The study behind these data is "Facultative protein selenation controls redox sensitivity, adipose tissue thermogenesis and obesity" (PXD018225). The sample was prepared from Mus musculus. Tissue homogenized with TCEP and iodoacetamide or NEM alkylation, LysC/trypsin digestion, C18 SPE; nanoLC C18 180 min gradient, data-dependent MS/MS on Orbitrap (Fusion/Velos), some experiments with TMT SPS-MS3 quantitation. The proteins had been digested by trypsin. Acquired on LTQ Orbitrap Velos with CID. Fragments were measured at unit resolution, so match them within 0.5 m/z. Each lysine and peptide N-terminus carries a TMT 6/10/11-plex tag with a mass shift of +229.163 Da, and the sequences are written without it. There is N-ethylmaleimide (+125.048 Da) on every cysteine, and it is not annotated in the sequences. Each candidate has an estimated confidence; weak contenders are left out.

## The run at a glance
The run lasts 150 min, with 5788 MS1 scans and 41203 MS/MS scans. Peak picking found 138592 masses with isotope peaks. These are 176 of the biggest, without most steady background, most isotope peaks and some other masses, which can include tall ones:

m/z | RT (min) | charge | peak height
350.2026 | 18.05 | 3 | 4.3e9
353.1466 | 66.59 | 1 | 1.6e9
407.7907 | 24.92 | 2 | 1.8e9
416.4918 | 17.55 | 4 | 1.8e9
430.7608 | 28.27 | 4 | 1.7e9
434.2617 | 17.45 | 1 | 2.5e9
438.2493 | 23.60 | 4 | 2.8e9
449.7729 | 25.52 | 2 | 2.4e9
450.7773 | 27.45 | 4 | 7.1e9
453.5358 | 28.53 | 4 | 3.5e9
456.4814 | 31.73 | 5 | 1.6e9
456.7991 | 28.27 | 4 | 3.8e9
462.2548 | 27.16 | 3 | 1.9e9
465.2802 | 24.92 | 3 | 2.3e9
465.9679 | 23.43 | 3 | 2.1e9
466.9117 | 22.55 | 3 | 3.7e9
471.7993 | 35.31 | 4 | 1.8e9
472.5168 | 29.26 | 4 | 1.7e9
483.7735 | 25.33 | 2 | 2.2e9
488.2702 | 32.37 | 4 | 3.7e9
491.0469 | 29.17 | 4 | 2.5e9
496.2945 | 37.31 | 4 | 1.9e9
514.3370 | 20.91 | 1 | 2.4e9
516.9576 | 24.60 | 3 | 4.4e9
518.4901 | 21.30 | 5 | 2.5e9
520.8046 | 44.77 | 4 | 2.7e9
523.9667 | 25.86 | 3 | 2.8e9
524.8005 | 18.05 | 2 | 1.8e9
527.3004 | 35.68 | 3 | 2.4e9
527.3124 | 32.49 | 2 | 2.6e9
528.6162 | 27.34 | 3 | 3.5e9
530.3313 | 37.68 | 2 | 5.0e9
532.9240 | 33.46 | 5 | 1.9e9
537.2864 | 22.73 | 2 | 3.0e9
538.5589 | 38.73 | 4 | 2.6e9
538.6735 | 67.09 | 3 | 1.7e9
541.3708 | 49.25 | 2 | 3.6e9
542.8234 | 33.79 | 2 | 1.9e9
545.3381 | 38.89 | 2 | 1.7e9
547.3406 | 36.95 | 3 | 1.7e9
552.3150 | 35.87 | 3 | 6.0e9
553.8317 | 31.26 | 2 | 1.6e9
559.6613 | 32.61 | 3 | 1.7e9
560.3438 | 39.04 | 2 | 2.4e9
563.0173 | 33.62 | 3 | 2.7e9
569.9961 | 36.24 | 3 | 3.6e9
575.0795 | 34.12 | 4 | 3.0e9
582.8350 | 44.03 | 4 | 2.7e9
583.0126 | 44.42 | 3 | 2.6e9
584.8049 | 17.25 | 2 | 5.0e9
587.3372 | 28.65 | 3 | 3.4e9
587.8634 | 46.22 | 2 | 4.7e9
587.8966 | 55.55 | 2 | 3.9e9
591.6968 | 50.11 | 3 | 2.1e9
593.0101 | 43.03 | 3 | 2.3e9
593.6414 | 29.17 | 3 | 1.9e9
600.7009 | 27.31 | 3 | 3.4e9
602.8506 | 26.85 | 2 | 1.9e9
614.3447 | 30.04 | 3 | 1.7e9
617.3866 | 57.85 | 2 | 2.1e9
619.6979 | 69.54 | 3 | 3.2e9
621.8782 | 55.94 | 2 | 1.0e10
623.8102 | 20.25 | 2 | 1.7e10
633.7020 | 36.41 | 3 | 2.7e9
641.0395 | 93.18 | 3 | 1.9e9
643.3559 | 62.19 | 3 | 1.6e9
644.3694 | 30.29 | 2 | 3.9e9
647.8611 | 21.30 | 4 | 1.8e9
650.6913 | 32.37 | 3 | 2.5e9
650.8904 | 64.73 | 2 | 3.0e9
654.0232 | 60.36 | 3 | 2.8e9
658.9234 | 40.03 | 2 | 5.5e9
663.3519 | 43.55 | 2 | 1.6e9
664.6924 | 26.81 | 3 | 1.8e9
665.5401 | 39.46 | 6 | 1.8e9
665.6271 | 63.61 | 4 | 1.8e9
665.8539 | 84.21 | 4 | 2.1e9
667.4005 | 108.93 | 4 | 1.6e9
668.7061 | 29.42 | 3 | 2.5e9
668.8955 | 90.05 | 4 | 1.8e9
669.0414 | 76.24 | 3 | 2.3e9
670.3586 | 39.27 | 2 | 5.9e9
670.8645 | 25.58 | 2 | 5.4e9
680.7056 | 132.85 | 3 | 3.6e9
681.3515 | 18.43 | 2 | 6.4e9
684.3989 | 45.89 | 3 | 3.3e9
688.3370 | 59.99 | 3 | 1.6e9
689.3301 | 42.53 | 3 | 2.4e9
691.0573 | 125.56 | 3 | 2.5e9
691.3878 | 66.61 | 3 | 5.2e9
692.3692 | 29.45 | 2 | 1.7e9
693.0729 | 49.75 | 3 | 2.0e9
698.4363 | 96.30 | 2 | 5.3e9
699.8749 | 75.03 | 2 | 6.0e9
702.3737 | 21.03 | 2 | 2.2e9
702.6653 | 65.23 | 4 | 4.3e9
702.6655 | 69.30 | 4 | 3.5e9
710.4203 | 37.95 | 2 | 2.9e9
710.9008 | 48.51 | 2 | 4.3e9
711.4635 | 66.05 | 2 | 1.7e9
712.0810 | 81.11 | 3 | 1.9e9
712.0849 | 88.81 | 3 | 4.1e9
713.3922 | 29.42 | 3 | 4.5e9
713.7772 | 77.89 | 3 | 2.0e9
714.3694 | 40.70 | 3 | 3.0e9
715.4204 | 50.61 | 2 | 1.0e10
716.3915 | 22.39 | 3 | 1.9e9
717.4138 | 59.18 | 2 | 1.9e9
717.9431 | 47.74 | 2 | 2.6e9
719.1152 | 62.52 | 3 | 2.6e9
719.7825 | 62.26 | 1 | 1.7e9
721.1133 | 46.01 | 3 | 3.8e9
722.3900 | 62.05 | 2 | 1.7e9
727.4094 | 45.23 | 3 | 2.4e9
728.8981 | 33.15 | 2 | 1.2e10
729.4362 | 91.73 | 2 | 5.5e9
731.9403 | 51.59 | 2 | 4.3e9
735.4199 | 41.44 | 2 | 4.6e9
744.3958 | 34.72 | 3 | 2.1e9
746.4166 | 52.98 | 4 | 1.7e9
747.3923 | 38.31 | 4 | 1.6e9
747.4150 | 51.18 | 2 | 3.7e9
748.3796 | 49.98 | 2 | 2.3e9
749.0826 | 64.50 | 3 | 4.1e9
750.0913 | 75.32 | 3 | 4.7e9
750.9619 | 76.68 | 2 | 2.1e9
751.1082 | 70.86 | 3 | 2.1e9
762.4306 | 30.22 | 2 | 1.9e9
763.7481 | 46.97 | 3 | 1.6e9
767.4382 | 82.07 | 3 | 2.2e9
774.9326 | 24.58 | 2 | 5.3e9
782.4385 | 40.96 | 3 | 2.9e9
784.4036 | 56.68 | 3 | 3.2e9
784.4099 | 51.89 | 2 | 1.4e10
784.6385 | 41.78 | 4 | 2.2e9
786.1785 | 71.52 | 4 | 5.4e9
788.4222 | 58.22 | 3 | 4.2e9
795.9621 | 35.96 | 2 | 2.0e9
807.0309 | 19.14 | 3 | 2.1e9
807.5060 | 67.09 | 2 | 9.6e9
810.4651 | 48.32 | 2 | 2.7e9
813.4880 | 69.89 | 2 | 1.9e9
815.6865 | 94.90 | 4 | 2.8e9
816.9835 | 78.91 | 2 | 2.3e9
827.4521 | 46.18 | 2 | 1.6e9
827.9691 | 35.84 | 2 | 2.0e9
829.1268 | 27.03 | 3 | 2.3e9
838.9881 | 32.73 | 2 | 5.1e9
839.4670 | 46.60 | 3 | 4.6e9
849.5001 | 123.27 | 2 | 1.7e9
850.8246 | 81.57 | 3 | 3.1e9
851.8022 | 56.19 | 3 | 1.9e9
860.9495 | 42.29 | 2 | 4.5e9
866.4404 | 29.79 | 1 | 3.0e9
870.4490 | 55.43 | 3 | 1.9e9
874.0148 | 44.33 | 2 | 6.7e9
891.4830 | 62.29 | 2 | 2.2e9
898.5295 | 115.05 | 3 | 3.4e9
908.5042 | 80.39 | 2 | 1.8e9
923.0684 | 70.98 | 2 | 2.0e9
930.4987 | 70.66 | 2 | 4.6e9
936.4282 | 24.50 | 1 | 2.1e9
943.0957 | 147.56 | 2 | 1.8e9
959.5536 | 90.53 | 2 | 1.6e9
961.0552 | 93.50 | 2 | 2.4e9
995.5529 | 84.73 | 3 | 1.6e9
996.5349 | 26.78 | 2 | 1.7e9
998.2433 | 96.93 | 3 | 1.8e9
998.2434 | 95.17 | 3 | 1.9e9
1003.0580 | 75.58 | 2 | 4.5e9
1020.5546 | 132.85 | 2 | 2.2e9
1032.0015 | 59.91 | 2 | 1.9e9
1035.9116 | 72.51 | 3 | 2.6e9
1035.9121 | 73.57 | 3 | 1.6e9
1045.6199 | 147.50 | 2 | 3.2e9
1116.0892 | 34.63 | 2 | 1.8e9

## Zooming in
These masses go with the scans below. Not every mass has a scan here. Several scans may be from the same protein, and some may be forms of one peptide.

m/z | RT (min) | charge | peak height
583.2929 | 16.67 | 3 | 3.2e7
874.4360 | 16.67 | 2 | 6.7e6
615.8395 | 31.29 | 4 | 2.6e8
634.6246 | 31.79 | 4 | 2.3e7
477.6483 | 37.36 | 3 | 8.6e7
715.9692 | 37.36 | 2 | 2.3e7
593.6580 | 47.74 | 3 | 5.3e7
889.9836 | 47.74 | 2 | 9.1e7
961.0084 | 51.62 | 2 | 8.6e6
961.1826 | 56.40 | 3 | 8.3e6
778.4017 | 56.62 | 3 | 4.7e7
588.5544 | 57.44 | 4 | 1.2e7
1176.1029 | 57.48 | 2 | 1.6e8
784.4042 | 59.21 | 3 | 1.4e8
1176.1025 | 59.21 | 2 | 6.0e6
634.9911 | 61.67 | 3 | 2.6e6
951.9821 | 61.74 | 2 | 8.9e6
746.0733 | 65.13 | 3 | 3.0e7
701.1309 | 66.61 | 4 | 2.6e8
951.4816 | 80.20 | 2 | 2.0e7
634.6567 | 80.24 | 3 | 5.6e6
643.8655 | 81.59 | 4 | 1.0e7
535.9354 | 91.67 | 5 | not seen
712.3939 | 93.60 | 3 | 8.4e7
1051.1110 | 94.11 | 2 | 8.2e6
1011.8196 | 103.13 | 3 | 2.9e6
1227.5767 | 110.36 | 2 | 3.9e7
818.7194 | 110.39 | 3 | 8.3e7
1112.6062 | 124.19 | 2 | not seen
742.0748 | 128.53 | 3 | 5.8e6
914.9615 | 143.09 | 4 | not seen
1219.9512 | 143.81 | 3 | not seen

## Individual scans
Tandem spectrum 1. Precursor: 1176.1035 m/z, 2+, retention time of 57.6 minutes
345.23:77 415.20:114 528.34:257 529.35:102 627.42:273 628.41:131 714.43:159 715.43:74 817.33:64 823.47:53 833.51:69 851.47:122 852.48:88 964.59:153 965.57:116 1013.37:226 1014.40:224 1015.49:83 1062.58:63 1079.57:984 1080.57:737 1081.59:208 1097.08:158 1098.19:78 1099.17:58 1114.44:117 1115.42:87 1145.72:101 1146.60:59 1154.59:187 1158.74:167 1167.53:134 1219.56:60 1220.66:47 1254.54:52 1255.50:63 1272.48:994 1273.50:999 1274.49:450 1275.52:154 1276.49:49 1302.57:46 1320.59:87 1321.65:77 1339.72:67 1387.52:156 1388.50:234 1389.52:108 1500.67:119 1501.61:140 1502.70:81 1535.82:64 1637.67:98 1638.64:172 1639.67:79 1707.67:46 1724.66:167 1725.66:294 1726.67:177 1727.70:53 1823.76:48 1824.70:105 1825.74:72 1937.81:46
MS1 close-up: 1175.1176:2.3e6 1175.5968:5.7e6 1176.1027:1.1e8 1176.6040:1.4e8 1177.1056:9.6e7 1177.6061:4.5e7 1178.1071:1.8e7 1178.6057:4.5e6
Annotated peaks: y3 +IGR 345.23, y6 +CED 817.33, y8 +PV 1013.37, y9 +T 1114.44, y11 +GT 1272.48, y12 +D 1387.52, y13 +L 1500.67, y14 +H 1637.67, y15 +S 1724.66, y16 +V 1823.76, b2 +NA 415.20, b3 +L 528.34, b4 +V 627.42, b5 +S 714.43, b6 +H 851.47, b7 +L 964.59, b8 +D 1079.57, y11-H2O 1254.54, y11-NH3 1255.50, y15-NH3 1707.67, b6-H2O 833.51, b8-NH3 1062.58, b10-H2O 1219.56, b11-H2O 1320.59, a6 823.47, b3 M+1 529.35, b4 M+1 628.41, b5 M+1 715.43, b7 M+1 965.57, b8 M+1 1080.57, y9 M+1 1115.42, y11 M+1 1273.50
Candidate sequences:
- NALVSHLDGTTPVCEDIGR [secure, 99%]

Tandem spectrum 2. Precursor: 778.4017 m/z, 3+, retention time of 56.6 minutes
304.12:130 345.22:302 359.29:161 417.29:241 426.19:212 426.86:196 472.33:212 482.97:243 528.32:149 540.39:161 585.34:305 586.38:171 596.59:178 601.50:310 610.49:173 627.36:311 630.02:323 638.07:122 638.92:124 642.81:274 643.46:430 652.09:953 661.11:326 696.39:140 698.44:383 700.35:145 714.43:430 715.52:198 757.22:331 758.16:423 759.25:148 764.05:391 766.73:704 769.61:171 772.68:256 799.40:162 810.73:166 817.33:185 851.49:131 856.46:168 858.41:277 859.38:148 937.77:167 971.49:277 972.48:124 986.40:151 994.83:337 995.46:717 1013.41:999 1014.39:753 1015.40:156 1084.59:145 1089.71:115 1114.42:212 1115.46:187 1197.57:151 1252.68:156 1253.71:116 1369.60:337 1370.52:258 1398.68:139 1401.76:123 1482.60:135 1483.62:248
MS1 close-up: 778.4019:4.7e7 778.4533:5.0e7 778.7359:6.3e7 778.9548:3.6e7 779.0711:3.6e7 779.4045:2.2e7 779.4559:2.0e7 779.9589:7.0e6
Relative to scan 1, this peptide measures about 18.01 Da lighter. The peaks in common include that scan's b3, b4, b5, b6, y3, y6, y8 and y9. Shifted by that mass: that scan's y12 to 1369.60, y13 to 1482.60.
Annotated peaks: y3 +IGR 345.22, y6 +CED 817.33, y8 +PV 1013.41, y9 +T 1114.42, y10 +T[Dehydrated] 1197.57, y12 +DG 1369.60, y13 +L 1482.60, y14^2 +H 810.73, b3 +NAL 528.32, b4 +V 627.36, b5 +S 714.43, b6 +H 851.49, b6^2 426.19, b7^2 +L 482.97, b8^2 +D 540.39, b10^2 +GT[Dehydrated] 610.49, b11^2 +T 661.11, b15^2 937.77, y6-H2O 799.40, b5-H2O 696.39, b10-H2O^2 601.50, b11-H2O^2 652.09, b12-H2O^2 700.35, y18^2 or b16^2 995.46, parent-H2O^3 772.68, b5 M+1 715.52, y8 M+1 1014.39, y9 M+1 1115.46, y12 M+1 1370.52
Candidate sequences:
- NALVSHLDGT[Dehydrated]TPVCEDIGR [favoured, 80%]

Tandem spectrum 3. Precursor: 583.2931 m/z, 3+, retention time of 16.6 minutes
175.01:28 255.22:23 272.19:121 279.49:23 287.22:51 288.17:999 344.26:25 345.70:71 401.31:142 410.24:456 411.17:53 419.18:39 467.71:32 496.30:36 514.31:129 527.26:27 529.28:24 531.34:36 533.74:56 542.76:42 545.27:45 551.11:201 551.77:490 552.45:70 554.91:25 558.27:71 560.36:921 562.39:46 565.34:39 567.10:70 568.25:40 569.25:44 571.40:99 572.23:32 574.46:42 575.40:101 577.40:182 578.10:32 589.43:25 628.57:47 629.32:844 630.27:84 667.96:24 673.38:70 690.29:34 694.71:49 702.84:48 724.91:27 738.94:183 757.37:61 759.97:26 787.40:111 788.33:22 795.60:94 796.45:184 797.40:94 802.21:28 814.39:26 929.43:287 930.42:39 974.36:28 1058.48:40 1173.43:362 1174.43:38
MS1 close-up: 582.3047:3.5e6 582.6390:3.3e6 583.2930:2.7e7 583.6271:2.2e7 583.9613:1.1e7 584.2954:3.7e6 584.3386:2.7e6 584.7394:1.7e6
Annotated peaks: y2 +PR 272.19, y4 +FR 575.40, y4^2 288.17, y5 +D 690.29, y5^2 345.70, y7^2 +DE 467.71, y9^2 +QG 560.36, y12^2 +GLD 702.84, b1 +N 344.26, b3 +GL 514.31, b4 +D 629.32, b5 +Q 757.37, b6 +G 814.39, b7 +D 929.43, b8 +E 1058.48, b9 +D 1173.43, b11^2 +FR 738.94, b12^2 +P 787.40, y2-NH3 255.22, y4-NH3 558.27, y5-NH3 673.38, b6-H2O 796.45, b2 or y6-H2O^2 401.31, y6^2 or y3-H2O 410.24, parent-H2O^3 577.40, b4 M+1 630.27, b6-H2O M+1 797.40, b7 M+1 930.42, b9 M+1 1174.43
Candidate sequences:
- NGLDQGDEDFRPR [secure, 99%]

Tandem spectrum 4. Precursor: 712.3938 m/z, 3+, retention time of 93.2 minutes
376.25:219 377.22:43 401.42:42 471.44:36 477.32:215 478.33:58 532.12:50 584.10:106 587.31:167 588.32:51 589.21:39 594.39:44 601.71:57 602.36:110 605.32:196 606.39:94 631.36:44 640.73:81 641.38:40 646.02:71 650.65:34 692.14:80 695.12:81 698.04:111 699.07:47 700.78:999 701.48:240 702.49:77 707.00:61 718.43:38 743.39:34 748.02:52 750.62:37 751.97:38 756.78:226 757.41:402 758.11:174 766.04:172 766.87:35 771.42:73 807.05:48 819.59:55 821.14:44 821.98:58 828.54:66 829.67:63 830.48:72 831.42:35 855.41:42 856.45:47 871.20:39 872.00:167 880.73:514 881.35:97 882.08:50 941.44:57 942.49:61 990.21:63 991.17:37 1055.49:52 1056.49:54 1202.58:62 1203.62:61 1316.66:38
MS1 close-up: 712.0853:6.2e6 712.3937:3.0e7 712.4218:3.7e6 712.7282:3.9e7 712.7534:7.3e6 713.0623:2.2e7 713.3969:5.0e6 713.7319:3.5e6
Annotated peaks: y1 +K 376.25, y2 +T 477.32, y3 +Q 605.32, y4 +L 718.43, y5 +T 819.59, b4 828.54, b5 +I 941.44, b6 +N 1055.49, b7 +F 1202.58, b8 +N 1316.66, b10^2 +TL 766.04, b12^2 +QT 880.73, y3-H2O 587.31, y4-NH3 701.48, b9-H2O^2 700.78, b10-H2O^2 756.78, y1 M+1 377.22, y2 M+1 478.33, y3 M+1 606.39, y4-NH3 M+1 702.49
Candidate sequences:
- CQLEINFNTLQTK [secure, 99%]

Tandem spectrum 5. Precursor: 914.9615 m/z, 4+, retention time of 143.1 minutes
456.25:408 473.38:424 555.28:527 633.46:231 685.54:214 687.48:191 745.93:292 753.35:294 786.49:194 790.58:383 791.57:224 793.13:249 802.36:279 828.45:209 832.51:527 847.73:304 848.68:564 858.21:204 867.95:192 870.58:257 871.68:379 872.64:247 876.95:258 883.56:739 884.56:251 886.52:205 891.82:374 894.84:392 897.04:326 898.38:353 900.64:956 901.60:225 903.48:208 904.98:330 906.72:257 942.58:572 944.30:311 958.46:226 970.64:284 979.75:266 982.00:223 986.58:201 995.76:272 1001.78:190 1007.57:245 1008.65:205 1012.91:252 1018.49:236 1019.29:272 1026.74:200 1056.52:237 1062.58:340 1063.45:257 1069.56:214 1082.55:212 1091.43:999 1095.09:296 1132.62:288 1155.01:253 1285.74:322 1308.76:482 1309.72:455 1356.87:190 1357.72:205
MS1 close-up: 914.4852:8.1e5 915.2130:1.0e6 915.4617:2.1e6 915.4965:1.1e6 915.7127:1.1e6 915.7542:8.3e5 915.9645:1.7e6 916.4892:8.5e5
Annotated peaks: y2 +PK 473.38, y4 +CM 832.51, y11^2 802.36, y14^2 +PFD 982.00, b16^2 1091.43, b21^2 1356.87, b16-H2O^2 1082.55, b6^2 or y2-NH3 456.25
Candidate sequences:
- VLAHYPQNIEWNPFDQDAVNMLCMPK [probable, 90%]

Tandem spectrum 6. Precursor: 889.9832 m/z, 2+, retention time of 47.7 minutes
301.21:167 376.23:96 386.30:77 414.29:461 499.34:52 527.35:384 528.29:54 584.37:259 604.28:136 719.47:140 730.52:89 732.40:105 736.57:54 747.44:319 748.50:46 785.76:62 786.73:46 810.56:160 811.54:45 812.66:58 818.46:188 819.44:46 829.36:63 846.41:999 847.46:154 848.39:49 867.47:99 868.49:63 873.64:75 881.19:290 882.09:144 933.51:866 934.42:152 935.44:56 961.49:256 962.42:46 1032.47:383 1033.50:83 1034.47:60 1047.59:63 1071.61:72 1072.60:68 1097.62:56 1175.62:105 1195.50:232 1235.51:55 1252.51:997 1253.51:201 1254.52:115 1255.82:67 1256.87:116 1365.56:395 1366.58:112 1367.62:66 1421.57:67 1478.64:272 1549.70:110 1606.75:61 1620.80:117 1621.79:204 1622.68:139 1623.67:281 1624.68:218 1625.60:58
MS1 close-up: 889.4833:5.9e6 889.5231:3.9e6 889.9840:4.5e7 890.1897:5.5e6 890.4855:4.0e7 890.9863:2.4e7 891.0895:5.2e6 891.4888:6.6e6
Annotated peaks: y1 +K 376.23, y2 +C 604.28, y3 +Q 732.40, y4 +N 846.41, y5 +D 961.49, y6 +A 1032.47, y7 +Y 1195.50, y8 +G 1252.51, y9 +L 1365.56, y10 +L 1478.64, b1 +A 301.21, b2 +L 414.29, b3 +L 527.35, b4 +G 584.37, b5 +Y 747.44, b6 +A 818.46, b7 +D 933.51, b8 +N 1047.59, b9 +Q 1175.62, y4-NH3 829.36, y8-NH3 1235.51, a2 386.30, a3 499.34, a5 719.47, parent-H2O^2 881.19, b3 M+1 528.29, b5 M+1 748.50, b6 M+1 819.44, y4 M+1 847.46, b7 M+1 934.42, y5 M+1 962.42, y6 M+1 1033.50, y8 M+1 1253.51, y9 M+1 1366.58
Candidate sequences:
- ALLGYADNQCK [secure, 99%]

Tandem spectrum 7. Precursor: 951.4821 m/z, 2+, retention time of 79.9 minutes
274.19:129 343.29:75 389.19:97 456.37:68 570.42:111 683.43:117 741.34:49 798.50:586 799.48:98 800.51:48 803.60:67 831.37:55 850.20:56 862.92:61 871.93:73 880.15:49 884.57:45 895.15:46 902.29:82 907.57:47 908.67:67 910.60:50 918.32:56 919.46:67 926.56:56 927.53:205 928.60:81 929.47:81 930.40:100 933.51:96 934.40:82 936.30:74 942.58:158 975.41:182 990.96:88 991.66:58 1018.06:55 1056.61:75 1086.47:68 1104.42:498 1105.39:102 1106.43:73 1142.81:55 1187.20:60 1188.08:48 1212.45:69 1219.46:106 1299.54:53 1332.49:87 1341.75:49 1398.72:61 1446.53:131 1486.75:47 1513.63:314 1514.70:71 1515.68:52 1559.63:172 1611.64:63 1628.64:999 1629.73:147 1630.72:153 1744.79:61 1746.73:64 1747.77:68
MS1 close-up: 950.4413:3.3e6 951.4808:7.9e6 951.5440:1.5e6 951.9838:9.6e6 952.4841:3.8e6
Annotated peaks: y2 +VR 274.19, y3 +D 389.19, y7 918.32, y8 +G 975.41, y9 +E 1104.42, y10 +D 1219.46, y11 +L 1332.49, y12 +N 1446.53, y13 +L 1559.63, b1 +L 343.29, b2 +L 456.37, b3 +N 570.42, b4 +L 683.43, b5 +D 798.50, b6 +E 927.53, b8 +GC 1212.45, b9 +S 1299.54, b10 +V 1398.72, b11 +D 1513.63, b12 +D 1628.64, y9-H2O 1086.47, b6-NH3 910.60, b12-NH3 1611.64, parent-H2O^2 942.58, b5 M+1 799.48, b6 M+1 928.60, y9 M+1 1105.39, b11 M+1 1514.70, b12 M+1 1629.73
Candidate sequences:
- LLNLDEGCSVDDVR [secure, 99%]

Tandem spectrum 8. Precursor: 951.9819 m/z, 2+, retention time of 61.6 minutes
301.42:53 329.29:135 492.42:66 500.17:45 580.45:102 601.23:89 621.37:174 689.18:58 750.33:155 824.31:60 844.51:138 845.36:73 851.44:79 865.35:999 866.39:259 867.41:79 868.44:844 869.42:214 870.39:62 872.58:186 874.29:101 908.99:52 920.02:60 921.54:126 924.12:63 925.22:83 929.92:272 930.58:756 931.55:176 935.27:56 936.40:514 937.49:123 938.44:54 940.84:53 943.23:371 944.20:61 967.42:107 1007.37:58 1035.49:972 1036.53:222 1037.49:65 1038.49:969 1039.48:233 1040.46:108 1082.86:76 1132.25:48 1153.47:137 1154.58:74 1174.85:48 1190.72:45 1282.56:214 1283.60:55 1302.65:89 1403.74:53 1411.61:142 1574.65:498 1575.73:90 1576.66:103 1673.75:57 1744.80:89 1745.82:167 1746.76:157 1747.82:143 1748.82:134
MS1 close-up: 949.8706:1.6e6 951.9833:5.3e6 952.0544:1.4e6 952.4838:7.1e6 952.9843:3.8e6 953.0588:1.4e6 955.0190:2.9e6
Annotated peaks: y3 +PCR 500.17, y4 +T 601.23, y7 +PGL 868.44, y8 +V 967.42, y9 +A 1038.49, y10 +D 1153.47, y11 +E 1282.56, y12 +E 1411.61, y13 +Y 1574.65, b1 +V 329.29, b2 +Y 492.42, b3 +E 621.37, b4 +E 750.33, b5 +D 865.35, b6 +A 936.40, b7 +V 1035.49, b10 +PGL 1302.65, b11 +T 1403.74, y7-NH3 851.44, parent-H2O^2 943.23, b5 M+1 866.39, y7 M+1 869.42, b6 M+1 937.49, b7 M+1 1036.53, y9 M+1 1039.48, y10 M+1 1154.58, y11 M+1 1283.60, y13 M+1 1575.73
Candidate sequences:
- VYEEDAVPGLTPCR [secure, 99%]

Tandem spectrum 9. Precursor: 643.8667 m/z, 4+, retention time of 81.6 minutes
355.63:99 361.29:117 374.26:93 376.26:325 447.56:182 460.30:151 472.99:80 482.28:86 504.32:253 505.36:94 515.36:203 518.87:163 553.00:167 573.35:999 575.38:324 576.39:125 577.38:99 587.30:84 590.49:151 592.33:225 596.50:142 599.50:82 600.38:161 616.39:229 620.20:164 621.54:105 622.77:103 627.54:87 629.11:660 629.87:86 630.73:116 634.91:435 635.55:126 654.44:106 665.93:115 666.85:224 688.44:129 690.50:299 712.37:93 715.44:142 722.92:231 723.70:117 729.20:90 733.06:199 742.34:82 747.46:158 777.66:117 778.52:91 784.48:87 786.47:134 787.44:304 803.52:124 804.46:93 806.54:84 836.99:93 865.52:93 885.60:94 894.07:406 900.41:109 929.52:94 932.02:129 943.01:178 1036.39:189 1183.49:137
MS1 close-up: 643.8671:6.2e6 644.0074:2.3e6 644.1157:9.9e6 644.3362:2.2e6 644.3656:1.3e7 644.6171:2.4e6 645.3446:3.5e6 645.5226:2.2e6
Annotated peaks: no ion series assigned
Candidate sequences: no peptide assigned

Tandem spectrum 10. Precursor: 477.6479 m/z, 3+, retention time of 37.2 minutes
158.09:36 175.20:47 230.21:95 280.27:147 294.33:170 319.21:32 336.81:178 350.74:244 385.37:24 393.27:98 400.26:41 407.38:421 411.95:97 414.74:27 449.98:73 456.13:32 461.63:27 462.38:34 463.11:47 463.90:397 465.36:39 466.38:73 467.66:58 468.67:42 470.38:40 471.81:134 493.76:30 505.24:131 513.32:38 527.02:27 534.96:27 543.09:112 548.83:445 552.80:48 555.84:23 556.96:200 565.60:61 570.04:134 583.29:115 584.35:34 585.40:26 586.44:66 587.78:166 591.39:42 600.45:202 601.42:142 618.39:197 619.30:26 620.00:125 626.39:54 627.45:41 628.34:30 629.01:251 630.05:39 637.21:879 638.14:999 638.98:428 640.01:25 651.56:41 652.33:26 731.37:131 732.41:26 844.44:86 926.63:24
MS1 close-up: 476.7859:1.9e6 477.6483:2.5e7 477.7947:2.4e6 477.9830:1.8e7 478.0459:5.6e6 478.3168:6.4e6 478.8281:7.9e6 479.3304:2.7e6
Annotated peaks: y1 +R 175.20, y3 +SG 319.21, y4 +W 505.24, y5 +L 618.39, y6 +L 731.37, y7 +I 844.44, b1^2 +K 294.33, b2^2 +I 350.74, b3^2 +L 407.38, b4 +L 926.63, b4^2 463.90, b5^2 +W 556.96, b6^2 +S 600.45, b7^2 +G 629.01, y1-NH3 158.09, b7-H2O^2 620.00, parent-H2O^3 471.81, y5 M+1 619.30, y6 M+1 732.41
Candidate sequences:
- KILLWSGR [secure, 99%]

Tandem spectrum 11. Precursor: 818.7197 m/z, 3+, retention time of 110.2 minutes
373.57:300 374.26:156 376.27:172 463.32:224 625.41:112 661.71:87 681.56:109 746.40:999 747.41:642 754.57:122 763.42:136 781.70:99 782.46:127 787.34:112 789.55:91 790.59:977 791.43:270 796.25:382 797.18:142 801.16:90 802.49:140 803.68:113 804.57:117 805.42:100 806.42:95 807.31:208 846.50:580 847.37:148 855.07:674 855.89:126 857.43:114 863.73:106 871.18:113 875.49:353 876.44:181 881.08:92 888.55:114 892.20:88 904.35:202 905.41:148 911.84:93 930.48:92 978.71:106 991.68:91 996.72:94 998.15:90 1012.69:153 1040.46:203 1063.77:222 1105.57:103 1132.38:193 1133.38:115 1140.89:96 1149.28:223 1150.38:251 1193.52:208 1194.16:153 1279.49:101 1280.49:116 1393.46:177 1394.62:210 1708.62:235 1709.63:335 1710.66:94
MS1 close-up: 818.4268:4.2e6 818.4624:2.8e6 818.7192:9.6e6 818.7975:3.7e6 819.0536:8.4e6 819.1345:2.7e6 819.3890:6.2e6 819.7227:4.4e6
Annotated peaks: y1 +K 376.27, y2 +S 463.32, y4 +PW 746.40, y4^2 373.57, y5 +E 875.49, y8^2 +FNW 661.71, b6 904.35, b7 +C 1132.38, b8 +F 1279.49, b9 +N 1393.46, b10^2 +W 790.59, b11 +E 1708.62, b11^2 855.07, b13^2 +PW 996.72, y5-H2O 857.43, y11-H2O^2 881.08, y5 M+1 876.44, b6 M+1 905.41, b7 M+1 1133.38
Candidate sequences:
- EDDSDLCFNWEPWSK [secure, 99%]

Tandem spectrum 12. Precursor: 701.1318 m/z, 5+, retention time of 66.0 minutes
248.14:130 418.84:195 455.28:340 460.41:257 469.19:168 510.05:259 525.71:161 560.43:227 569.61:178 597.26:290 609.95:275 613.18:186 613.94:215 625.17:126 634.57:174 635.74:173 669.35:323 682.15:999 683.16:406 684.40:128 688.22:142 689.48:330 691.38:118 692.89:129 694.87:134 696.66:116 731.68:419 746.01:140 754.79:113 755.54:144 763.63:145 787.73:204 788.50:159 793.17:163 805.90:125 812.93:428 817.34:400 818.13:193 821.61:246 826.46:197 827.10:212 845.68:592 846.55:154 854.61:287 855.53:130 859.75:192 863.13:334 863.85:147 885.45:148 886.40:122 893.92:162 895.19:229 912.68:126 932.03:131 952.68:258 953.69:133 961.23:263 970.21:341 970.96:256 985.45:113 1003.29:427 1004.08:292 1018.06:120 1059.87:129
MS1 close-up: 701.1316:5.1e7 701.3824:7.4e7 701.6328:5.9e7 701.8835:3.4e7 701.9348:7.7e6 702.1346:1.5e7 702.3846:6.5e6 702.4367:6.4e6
Annotated peaks: no ion series assigned
Candidate sequences: unknown

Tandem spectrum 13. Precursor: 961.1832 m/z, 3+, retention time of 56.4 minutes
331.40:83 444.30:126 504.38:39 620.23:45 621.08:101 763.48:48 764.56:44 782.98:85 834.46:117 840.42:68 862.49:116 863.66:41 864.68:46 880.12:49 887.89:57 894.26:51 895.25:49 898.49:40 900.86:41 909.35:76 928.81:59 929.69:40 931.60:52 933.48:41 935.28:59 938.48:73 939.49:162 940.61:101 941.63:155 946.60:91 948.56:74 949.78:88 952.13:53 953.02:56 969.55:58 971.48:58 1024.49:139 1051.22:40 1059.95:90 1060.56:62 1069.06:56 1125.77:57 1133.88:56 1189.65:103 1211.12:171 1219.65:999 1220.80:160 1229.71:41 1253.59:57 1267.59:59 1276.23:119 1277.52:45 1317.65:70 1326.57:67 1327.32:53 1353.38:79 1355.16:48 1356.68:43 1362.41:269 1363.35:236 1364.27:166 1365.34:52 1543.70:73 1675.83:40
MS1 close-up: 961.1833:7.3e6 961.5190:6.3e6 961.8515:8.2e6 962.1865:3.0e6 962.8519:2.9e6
Annotated peaks: y2 +QK 504.38, y5 +AMQ 834.46, y6 +H 971.48, y9 +NTM 1317.65, y11 +PE 1543.70, y18^2 1219.65, y19^2 +I 1276.23, b1 +T 331.40, b2 +I 444.30, b5 +PWL 840.42, b6 +E 969.55, b11^2 782.98, b15^2 1024.49, b16^2 +A 1059.95, b17^2 +M 1125.77, b18^2 +Q 1189.65, b19^2 +Q 1253.59, y16-H2O^2 1069.06, b16-H2O^2 1051.22, a6 941.63
Candidate sequences:
- TIPWLENRVPENTMHAMQQK [secure, 99%]

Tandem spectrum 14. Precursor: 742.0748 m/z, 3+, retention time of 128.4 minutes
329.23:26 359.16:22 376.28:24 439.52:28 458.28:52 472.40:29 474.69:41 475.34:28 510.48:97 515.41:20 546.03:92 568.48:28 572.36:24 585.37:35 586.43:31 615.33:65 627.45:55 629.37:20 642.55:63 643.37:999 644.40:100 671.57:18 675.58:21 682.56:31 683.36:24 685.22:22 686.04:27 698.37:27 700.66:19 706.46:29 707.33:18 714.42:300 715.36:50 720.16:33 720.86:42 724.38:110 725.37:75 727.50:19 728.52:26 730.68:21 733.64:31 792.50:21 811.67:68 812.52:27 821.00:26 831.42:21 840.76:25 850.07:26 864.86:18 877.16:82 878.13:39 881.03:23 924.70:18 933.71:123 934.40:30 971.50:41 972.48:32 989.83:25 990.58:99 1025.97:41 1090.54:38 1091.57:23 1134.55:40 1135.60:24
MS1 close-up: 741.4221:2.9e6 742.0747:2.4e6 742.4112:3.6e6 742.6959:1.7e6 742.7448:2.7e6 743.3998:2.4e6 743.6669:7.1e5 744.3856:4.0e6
Annotated peaks: y3 +LAR 359.16, y4 +L 472.40, y5 +L 585.37, y8 +CTG 971.50, y9 +Y 1134.55, b1 +V 329.23, b5 714.42, b8^2 +YAA 510.48, b9 +A 1090.54, b9^2 546.03, b14^2 877.16, b15^2 +L 933.71, b5 M+1 715.36, y8 M+1 972.48, b9 M+1 1091.57, y9 M+1 1135.60
Candidate sequences:
- VGLTNYAAAYCTGLLLAR [secure, 99%]

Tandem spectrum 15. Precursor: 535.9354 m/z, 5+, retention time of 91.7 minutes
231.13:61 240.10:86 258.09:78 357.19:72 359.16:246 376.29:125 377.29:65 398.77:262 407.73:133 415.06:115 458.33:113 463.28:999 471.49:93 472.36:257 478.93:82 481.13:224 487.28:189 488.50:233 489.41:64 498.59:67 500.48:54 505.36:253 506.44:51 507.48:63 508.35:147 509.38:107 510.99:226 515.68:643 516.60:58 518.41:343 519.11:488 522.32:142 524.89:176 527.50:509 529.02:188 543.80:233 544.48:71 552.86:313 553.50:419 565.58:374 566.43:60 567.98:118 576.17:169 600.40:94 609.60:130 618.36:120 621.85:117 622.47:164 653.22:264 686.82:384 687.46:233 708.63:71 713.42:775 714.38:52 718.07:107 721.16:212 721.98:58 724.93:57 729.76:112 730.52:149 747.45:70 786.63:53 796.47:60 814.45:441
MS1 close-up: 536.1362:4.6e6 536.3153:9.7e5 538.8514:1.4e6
Annotated peaks: y1 +K 376.29, y2 +E 505.36, y3 +I 618.36, y5^2 +EK 552.86, y6^2 +L 609.60, y7^2 +S 653.22, b3 +QKV 814.45, b3^2 407.73, b6^2 +DSL 565.58, b7^2 +L 621.85, y2-H2O 487.28, b3-H2O 796.47, b9-H2O^2 721.16, a2 687.46, b8^2 or b12^3 686.82, y2 M+1 506.44
Candidate sequences:
- QKVDSLLESLEKIEK [secure, 99%]

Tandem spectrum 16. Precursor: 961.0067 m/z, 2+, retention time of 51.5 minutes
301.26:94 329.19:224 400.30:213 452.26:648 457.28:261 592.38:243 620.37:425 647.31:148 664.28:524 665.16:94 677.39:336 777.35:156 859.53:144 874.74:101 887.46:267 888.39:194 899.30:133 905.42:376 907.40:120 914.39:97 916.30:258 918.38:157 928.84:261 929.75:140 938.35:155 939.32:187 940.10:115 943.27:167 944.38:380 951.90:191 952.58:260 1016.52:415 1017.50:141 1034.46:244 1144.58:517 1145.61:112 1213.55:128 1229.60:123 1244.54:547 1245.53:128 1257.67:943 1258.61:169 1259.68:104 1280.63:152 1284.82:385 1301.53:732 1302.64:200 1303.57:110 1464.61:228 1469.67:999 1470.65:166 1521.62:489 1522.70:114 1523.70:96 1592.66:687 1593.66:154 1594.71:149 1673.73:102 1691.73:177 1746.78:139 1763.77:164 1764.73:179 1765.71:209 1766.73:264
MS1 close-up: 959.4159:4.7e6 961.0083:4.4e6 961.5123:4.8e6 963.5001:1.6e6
Annotated peaks: y3 +YNR 452.26, y5 +PD 664.28, y6 +L 777.35, y7 +Q 905.42, y8 +E 1034.46, y10 +PI 1244.54, y11 +G 1301.53, y12 +Y 1464.61, y13 +G 1521.62, y14 +A 1592.66, b1 +V 329.19, b2 +A 400.30, b3 +G 457.28, b4 +Y 620.37, b5 +G 677.39, b7 +PI 887.46, b8 +E 1016.52, b9 +Q 1144.58, b10 +L 1257.67, b12 +PD 1469.67, b14 +YN 1746.78, y5-NH3 647.31, a1 301.26, a4 592.38, a7 859.53, parent-H2O^2 951.90, y5 M+1 665.16, b8 M+1 1017.50, b9 M+1 1145.61, y10 M+1 1245.53, b10 M+1 1258.61, y11 M+1 1302.64, b12 M+1 1470.65, y13 M+1 1522.70, y14 M+1 1593.66
Candidate sequences:
- VAGYGPIEQLPDYNR [secure, 99%]

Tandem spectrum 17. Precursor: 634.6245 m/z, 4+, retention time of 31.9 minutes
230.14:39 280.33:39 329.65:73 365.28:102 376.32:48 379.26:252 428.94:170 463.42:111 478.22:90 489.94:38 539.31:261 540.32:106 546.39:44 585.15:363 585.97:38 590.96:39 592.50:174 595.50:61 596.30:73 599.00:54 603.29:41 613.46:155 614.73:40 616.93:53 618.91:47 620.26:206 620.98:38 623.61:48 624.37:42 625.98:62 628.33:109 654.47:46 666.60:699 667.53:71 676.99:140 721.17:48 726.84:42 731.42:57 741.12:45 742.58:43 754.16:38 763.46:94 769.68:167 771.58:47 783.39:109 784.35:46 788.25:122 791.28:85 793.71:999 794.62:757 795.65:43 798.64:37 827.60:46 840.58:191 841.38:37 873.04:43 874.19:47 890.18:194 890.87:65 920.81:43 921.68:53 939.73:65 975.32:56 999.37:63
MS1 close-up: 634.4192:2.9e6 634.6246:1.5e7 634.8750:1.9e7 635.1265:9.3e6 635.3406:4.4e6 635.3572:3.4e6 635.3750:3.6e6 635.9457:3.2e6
Annotated peaks: y1 +K 376.32, y2 +Y 539.31, y3 +D 654.47, y4 +E 783.39, y7^2 +PKD 676.99, y8^2 +C 791.28, y9^2 +V 840.58, y10^2 +V 890.18, y11^2 +V 939.73, b3^2 +KAV 379.26, b4^2 +V 428.94, b5^2 +V 478.22, b6^2 +C 592.50, b9^3 +PKD 585.15, b11^3 +ED 666.60, y6^2 or b10^3 628.33, y2 M+1 540.32, y4 M+1 784.35
Candidate sequences:
- KAVVVCPKDEDYK [secure, 99%]

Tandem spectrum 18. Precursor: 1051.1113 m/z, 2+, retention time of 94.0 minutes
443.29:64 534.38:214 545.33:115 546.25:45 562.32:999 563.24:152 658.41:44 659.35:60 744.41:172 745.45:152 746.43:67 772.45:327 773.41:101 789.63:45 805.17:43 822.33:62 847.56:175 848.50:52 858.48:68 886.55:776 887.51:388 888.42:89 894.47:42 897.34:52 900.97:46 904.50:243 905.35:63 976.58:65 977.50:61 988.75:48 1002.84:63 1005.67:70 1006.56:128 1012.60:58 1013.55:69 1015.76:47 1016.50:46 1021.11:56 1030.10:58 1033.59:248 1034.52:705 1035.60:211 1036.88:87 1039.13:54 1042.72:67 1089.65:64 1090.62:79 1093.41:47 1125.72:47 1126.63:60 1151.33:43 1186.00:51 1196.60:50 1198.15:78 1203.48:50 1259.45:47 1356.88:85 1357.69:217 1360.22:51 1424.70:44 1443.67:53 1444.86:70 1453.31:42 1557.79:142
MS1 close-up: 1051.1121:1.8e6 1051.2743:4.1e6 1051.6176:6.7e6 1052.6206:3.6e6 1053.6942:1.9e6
Annotated peaks: y2 +WK 562.32, y6 976.58, y7 +I 1089.65, y10 +PAV 1356.88, b3 +LSD 545.33, b8 1012.60, b9 +I 1125.72, b10 +A 1196.60, y3-NH3 659.35, b3 M+1 546.25, y2 M+1 563.24
Candidate sequences:
- LSDLSPAVIAQTNWK [secure, 99%]

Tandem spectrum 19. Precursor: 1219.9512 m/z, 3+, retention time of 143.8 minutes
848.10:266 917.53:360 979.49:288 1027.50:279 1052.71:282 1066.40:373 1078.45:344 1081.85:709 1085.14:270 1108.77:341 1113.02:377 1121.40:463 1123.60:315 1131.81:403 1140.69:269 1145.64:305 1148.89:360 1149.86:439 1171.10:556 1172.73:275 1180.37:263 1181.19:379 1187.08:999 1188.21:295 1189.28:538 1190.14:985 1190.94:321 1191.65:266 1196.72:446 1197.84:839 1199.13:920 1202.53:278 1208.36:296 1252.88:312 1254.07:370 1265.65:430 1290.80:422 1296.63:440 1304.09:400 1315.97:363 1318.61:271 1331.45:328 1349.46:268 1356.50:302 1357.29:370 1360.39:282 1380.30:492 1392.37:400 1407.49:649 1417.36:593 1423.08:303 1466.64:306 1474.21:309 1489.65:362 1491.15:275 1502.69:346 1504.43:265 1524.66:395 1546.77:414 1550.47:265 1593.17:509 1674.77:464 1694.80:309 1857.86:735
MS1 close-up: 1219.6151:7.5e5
Annotated peaks: y17^2 1196.72, y21^2 1423.08, y22^2 +Y 1504.43, b9 1265.65, b12 +EWN 1694.80, b12^2 848.10, b15^2 +PFD 1027.50, b24^2 1593.17, y7-H2O 1172.73
Candidate sequences:
- VLAHYPQNIEWNPFDQDAVNMLCMPK at M+1 [uncertain, 55%]

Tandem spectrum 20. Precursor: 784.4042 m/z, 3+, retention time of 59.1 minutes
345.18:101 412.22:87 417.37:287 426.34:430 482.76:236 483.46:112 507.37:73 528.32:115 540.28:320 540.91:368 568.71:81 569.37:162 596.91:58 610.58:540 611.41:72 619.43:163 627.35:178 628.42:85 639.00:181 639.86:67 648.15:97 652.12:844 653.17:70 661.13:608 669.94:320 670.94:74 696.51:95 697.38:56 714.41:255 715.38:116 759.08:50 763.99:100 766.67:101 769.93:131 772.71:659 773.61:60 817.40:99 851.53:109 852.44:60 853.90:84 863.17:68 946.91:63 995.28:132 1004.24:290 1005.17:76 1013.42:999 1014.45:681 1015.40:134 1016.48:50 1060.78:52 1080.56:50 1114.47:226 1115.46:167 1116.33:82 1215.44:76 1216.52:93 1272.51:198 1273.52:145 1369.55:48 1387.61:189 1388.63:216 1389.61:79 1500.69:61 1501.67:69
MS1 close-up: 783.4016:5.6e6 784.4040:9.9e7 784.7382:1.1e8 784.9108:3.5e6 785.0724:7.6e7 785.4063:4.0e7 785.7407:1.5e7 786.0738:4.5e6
The same neutral mass as scan 1, at another charge, but 2 min later. The peaks in common include scan 1's b6, y3, y6, y8, y9, y11, y12 and y13.
Annotated peaks: y3 +IGR 345.18, y6 +CED 817.40, y8 +PV 1013.42, y8^2 507.37, y9 +T 1114.47, y10 +T 1215.44, y11 +G 1272.51, y12 +D 1387.61, y13 +L 1500.69, y15^2 +SH 863.17, b3 +NAL 528.32, b4 +V 627.35, b5 +S 714.41, b6 +H 851.53, b6^2 426.34, b7^2 +L 482.76, b8^2 +D 540.28, b9^2 +G 568.71, b10^2 +T 619.43, b11^2 +T 669.94, b15^2 946.91, b17^2 +DI 1060.78, y12-H2O 1369.55, y15-H2O^2 853.90, b10-H2O^2 610.58, b13-H2O^2 759.08, b16^2 or y18^2 1004.24, b4 M+1 628.42, b5 M+1 715.38, b6 M+1 852.44, y8 M+1 1014.45, y9 M+1 1115.46, y11 M+1 1273.52, y13 M+1 1501.67
Candidate sequences:
- NALVSHLDGTTPVCEDIGR [secure, 99%]

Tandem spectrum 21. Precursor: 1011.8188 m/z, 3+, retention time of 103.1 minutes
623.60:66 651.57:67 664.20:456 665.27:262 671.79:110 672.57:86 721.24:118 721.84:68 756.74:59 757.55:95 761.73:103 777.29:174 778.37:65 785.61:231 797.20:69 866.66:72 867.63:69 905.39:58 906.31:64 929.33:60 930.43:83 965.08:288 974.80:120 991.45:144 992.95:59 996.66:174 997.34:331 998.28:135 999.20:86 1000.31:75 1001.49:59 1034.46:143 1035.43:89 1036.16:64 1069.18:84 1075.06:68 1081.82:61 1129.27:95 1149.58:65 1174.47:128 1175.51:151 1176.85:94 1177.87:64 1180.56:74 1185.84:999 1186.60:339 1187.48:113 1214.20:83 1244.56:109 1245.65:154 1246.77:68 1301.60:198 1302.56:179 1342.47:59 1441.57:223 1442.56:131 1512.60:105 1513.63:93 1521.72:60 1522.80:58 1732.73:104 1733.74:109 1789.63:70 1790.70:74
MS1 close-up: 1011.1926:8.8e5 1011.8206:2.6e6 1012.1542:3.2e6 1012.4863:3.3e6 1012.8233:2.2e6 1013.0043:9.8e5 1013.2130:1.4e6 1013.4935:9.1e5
Compared with scan 16, the neutral mass is about 1112.44 Da heavier. The peaks in common include that scan's y5, y6, y7, y8, y10, y11 and y13. Shifted by that mass: scan 16's b1 to 1441.57 (b9 here), b2 to 1512.60 (b10 here), b4 to 1732.73 (b12 here), b5 to 1789.63 (b13 here).
Annotated peaks: y5 664.20, y6 +L 777.29, y7 +Q 905.39, y8 +E 1034.46, y10 +PI 1244.56, y11 +G 1301.60, y13 +GY 1521.72, y13^2 761.73, y17^2 930.43, b6 1174.47, b8 +PA 1342.47, b8^2 671.79, b9 +V 1441.57, b9^2 721.24, b10 +A 1512.60, b11^2 +G 785.61, b12 +Y 1732.73, b13 +G 1789.63, b17^2 1129.27, b18^2 +L 1185.84, b5-NH3 929.33, b15-H2O^2 991.45, y5 M+1 665.27, y6 M+1 778.37, y8 M+1 1035.43, y11 M+1 1302.56, b9 M+1 1442.56, b10 M+1 1513.63, y13 M+1 1522.80, b12 M+1 1733.74, b13 M+1 1790.70
Candidate sequences:
- YFYDQCPAVAGYGPIEQLPDYNR [probable, 90%]

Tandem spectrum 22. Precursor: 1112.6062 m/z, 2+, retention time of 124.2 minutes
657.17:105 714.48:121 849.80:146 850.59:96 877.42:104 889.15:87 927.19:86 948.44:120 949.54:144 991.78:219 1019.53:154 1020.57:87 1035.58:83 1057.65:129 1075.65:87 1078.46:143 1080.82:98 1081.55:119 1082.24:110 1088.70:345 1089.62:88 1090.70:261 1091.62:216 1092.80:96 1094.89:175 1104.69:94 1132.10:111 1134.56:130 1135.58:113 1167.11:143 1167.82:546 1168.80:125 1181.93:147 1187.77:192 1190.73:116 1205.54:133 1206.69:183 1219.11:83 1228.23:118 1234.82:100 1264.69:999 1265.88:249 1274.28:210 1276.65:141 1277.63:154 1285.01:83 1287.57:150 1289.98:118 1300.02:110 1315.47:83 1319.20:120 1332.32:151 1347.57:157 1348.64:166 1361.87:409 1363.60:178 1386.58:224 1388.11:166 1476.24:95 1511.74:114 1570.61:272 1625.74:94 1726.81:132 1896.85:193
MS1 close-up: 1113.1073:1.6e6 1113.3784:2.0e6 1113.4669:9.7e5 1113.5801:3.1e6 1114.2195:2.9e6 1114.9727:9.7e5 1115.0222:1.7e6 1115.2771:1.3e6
Same neutral mass as scan 14, in a different charge state, but 4 min earlier. The peaks in common include scan 14's b5, b9 and y9.
Annotated peaks: y9 1134.56, y10 +A 1205.54, y11 +A 1276.65, y12 +A 1347.57, b5 714.48, b6 +Y 877.42, b7 +A 948.44, b8 +A 1019.53, b9 +A 1090.70, b8 M+1 1020.57, b9 M+1 1091.62, y9 M+1 1135.58, y12 M+1 1348.64
Candidate sequences:
- VGLTNYAAAYCTGLLLAR [probable, 90%]

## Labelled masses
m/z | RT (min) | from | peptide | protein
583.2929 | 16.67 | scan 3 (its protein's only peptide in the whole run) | NGLDQGDEDFRPR | Hexosyltransferase (Q80TE1) (rests on one peptide)
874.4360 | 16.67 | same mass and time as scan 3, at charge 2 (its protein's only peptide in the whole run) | NGLDQGDEDFRPR | Hexosyltransferase (Q80TE1) (rests on one peptide)
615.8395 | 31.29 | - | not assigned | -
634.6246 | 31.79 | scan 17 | KAVVVCPKDEDYK | Hnrnpu
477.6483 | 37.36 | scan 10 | KILLWSGR | Fam162a
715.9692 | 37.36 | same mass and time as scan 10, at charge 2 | KILLWSGR | Fam162a
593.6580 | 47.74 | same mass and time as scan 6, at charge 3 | ALLGYADNQCK | Glod4
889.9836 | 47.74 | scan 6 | ALLGYADNQCK | Glod4
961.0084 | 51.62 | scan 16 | VAGYGPIEQLPDYNR | Uqcrc1
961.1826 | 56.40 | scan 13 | TIPWLENRVPENTMHAMQQK | Actn1
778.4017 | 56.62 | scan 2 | NALVSHLDGT[Dehydrated]TPVCEDIGR (uncertain) | Uqcrc1, if the peptide is right
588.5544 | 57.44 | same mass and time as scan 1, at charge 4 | NALVSHLDGTTPVCEDIGR | Uqcrc1
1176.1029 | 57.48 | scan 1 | NALVSHLDGTTPVCEDIGR | Uqcrc1
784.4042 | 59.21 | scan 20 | NALVSHLDGTTPVCEDIGR | Uqcrc1
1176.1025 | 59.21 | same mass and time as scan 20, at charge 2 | NALVSHLDGTTPVCEDIGR | Uqcrc1
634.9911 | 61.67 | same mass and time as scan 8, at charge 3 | VYEEDAVPGLTPCR | Uqcrc1
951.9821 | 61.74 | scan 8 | VYEEDAVPGLTPCR | Uqcrc1
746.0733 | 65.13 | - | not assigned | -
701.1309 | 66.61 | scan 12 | not assigned | -
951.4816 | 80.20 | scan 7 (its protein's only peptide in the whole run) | LLNLDEGCSVDDVR | Dnajc28 (rests on one peptide)
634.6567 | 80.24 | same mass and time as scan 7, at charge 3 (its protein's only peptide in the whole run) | LLNLDEGCSVDDVR | Dnajc28 (rests on one peptide)
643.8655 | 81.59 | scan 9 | not assigned | -
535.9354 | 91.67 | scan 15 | QKVDSLLESLEKIEK | Hnrnpc
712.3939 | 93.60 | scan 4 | CQLEINFNTLQTK | Actn1 (or a close relative)
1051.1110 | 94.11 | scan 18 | LSDLSPAVIAQTNWK | Dennd5b
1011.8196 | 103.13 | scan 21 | YFYDQCPAVAGYGPIEQLPDYNR | Uqcrc1
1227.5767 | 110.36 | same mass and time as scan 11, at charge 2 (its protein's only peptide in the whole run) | EDDSDLCFNWEPWSK | Adig (rests on one peptide)
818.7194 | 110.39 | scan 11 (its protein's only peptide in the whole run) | EDDSDLCFNWEPWSK | Adig (rests on one peptide)
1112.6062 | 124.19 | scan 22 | VGLTNYAAAYCTGLLLAR | Rpl5
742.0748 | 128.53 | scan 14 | VGLTNYAAAYCTGLLLAR | Rpl5
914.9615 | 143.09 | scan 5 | VLAHYPQNIEWNPFDQDAVNMLCMPK | Dennd5b
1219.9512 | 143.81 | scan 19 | VLAHYPQNIEWNPFDQDAVNMLCMPK at M+1 (uncertain) | Dennd5b, if the peptide is right

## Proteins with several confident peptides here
- Scans 1, 8, 16, 20 and 21: 4 peptides of Cytochrome b-c1 complex subunit 1, mitochondrial (Uqcrc1, Q9CZ13). These scans cover residues 256-269, 397-415 and 448-470 of its 480 residues. Scan 2 may belong here too.
- Scans 4 and 13: 2 peptides of Alpha-actinin-1 (Actn1, Q7TPR4). These scans cover residues 293-312 and 332-344 of its 892 residues. 1 of the peptides could also come from a close relative.
- Scans 5 and 18: 2 peptides of DENN domain-containing protein 5B (Dennd5b, A2RSQ0). These scans cover residues 59-84 and 720-734 of its 1274 residues. Scan 19 may belong here too.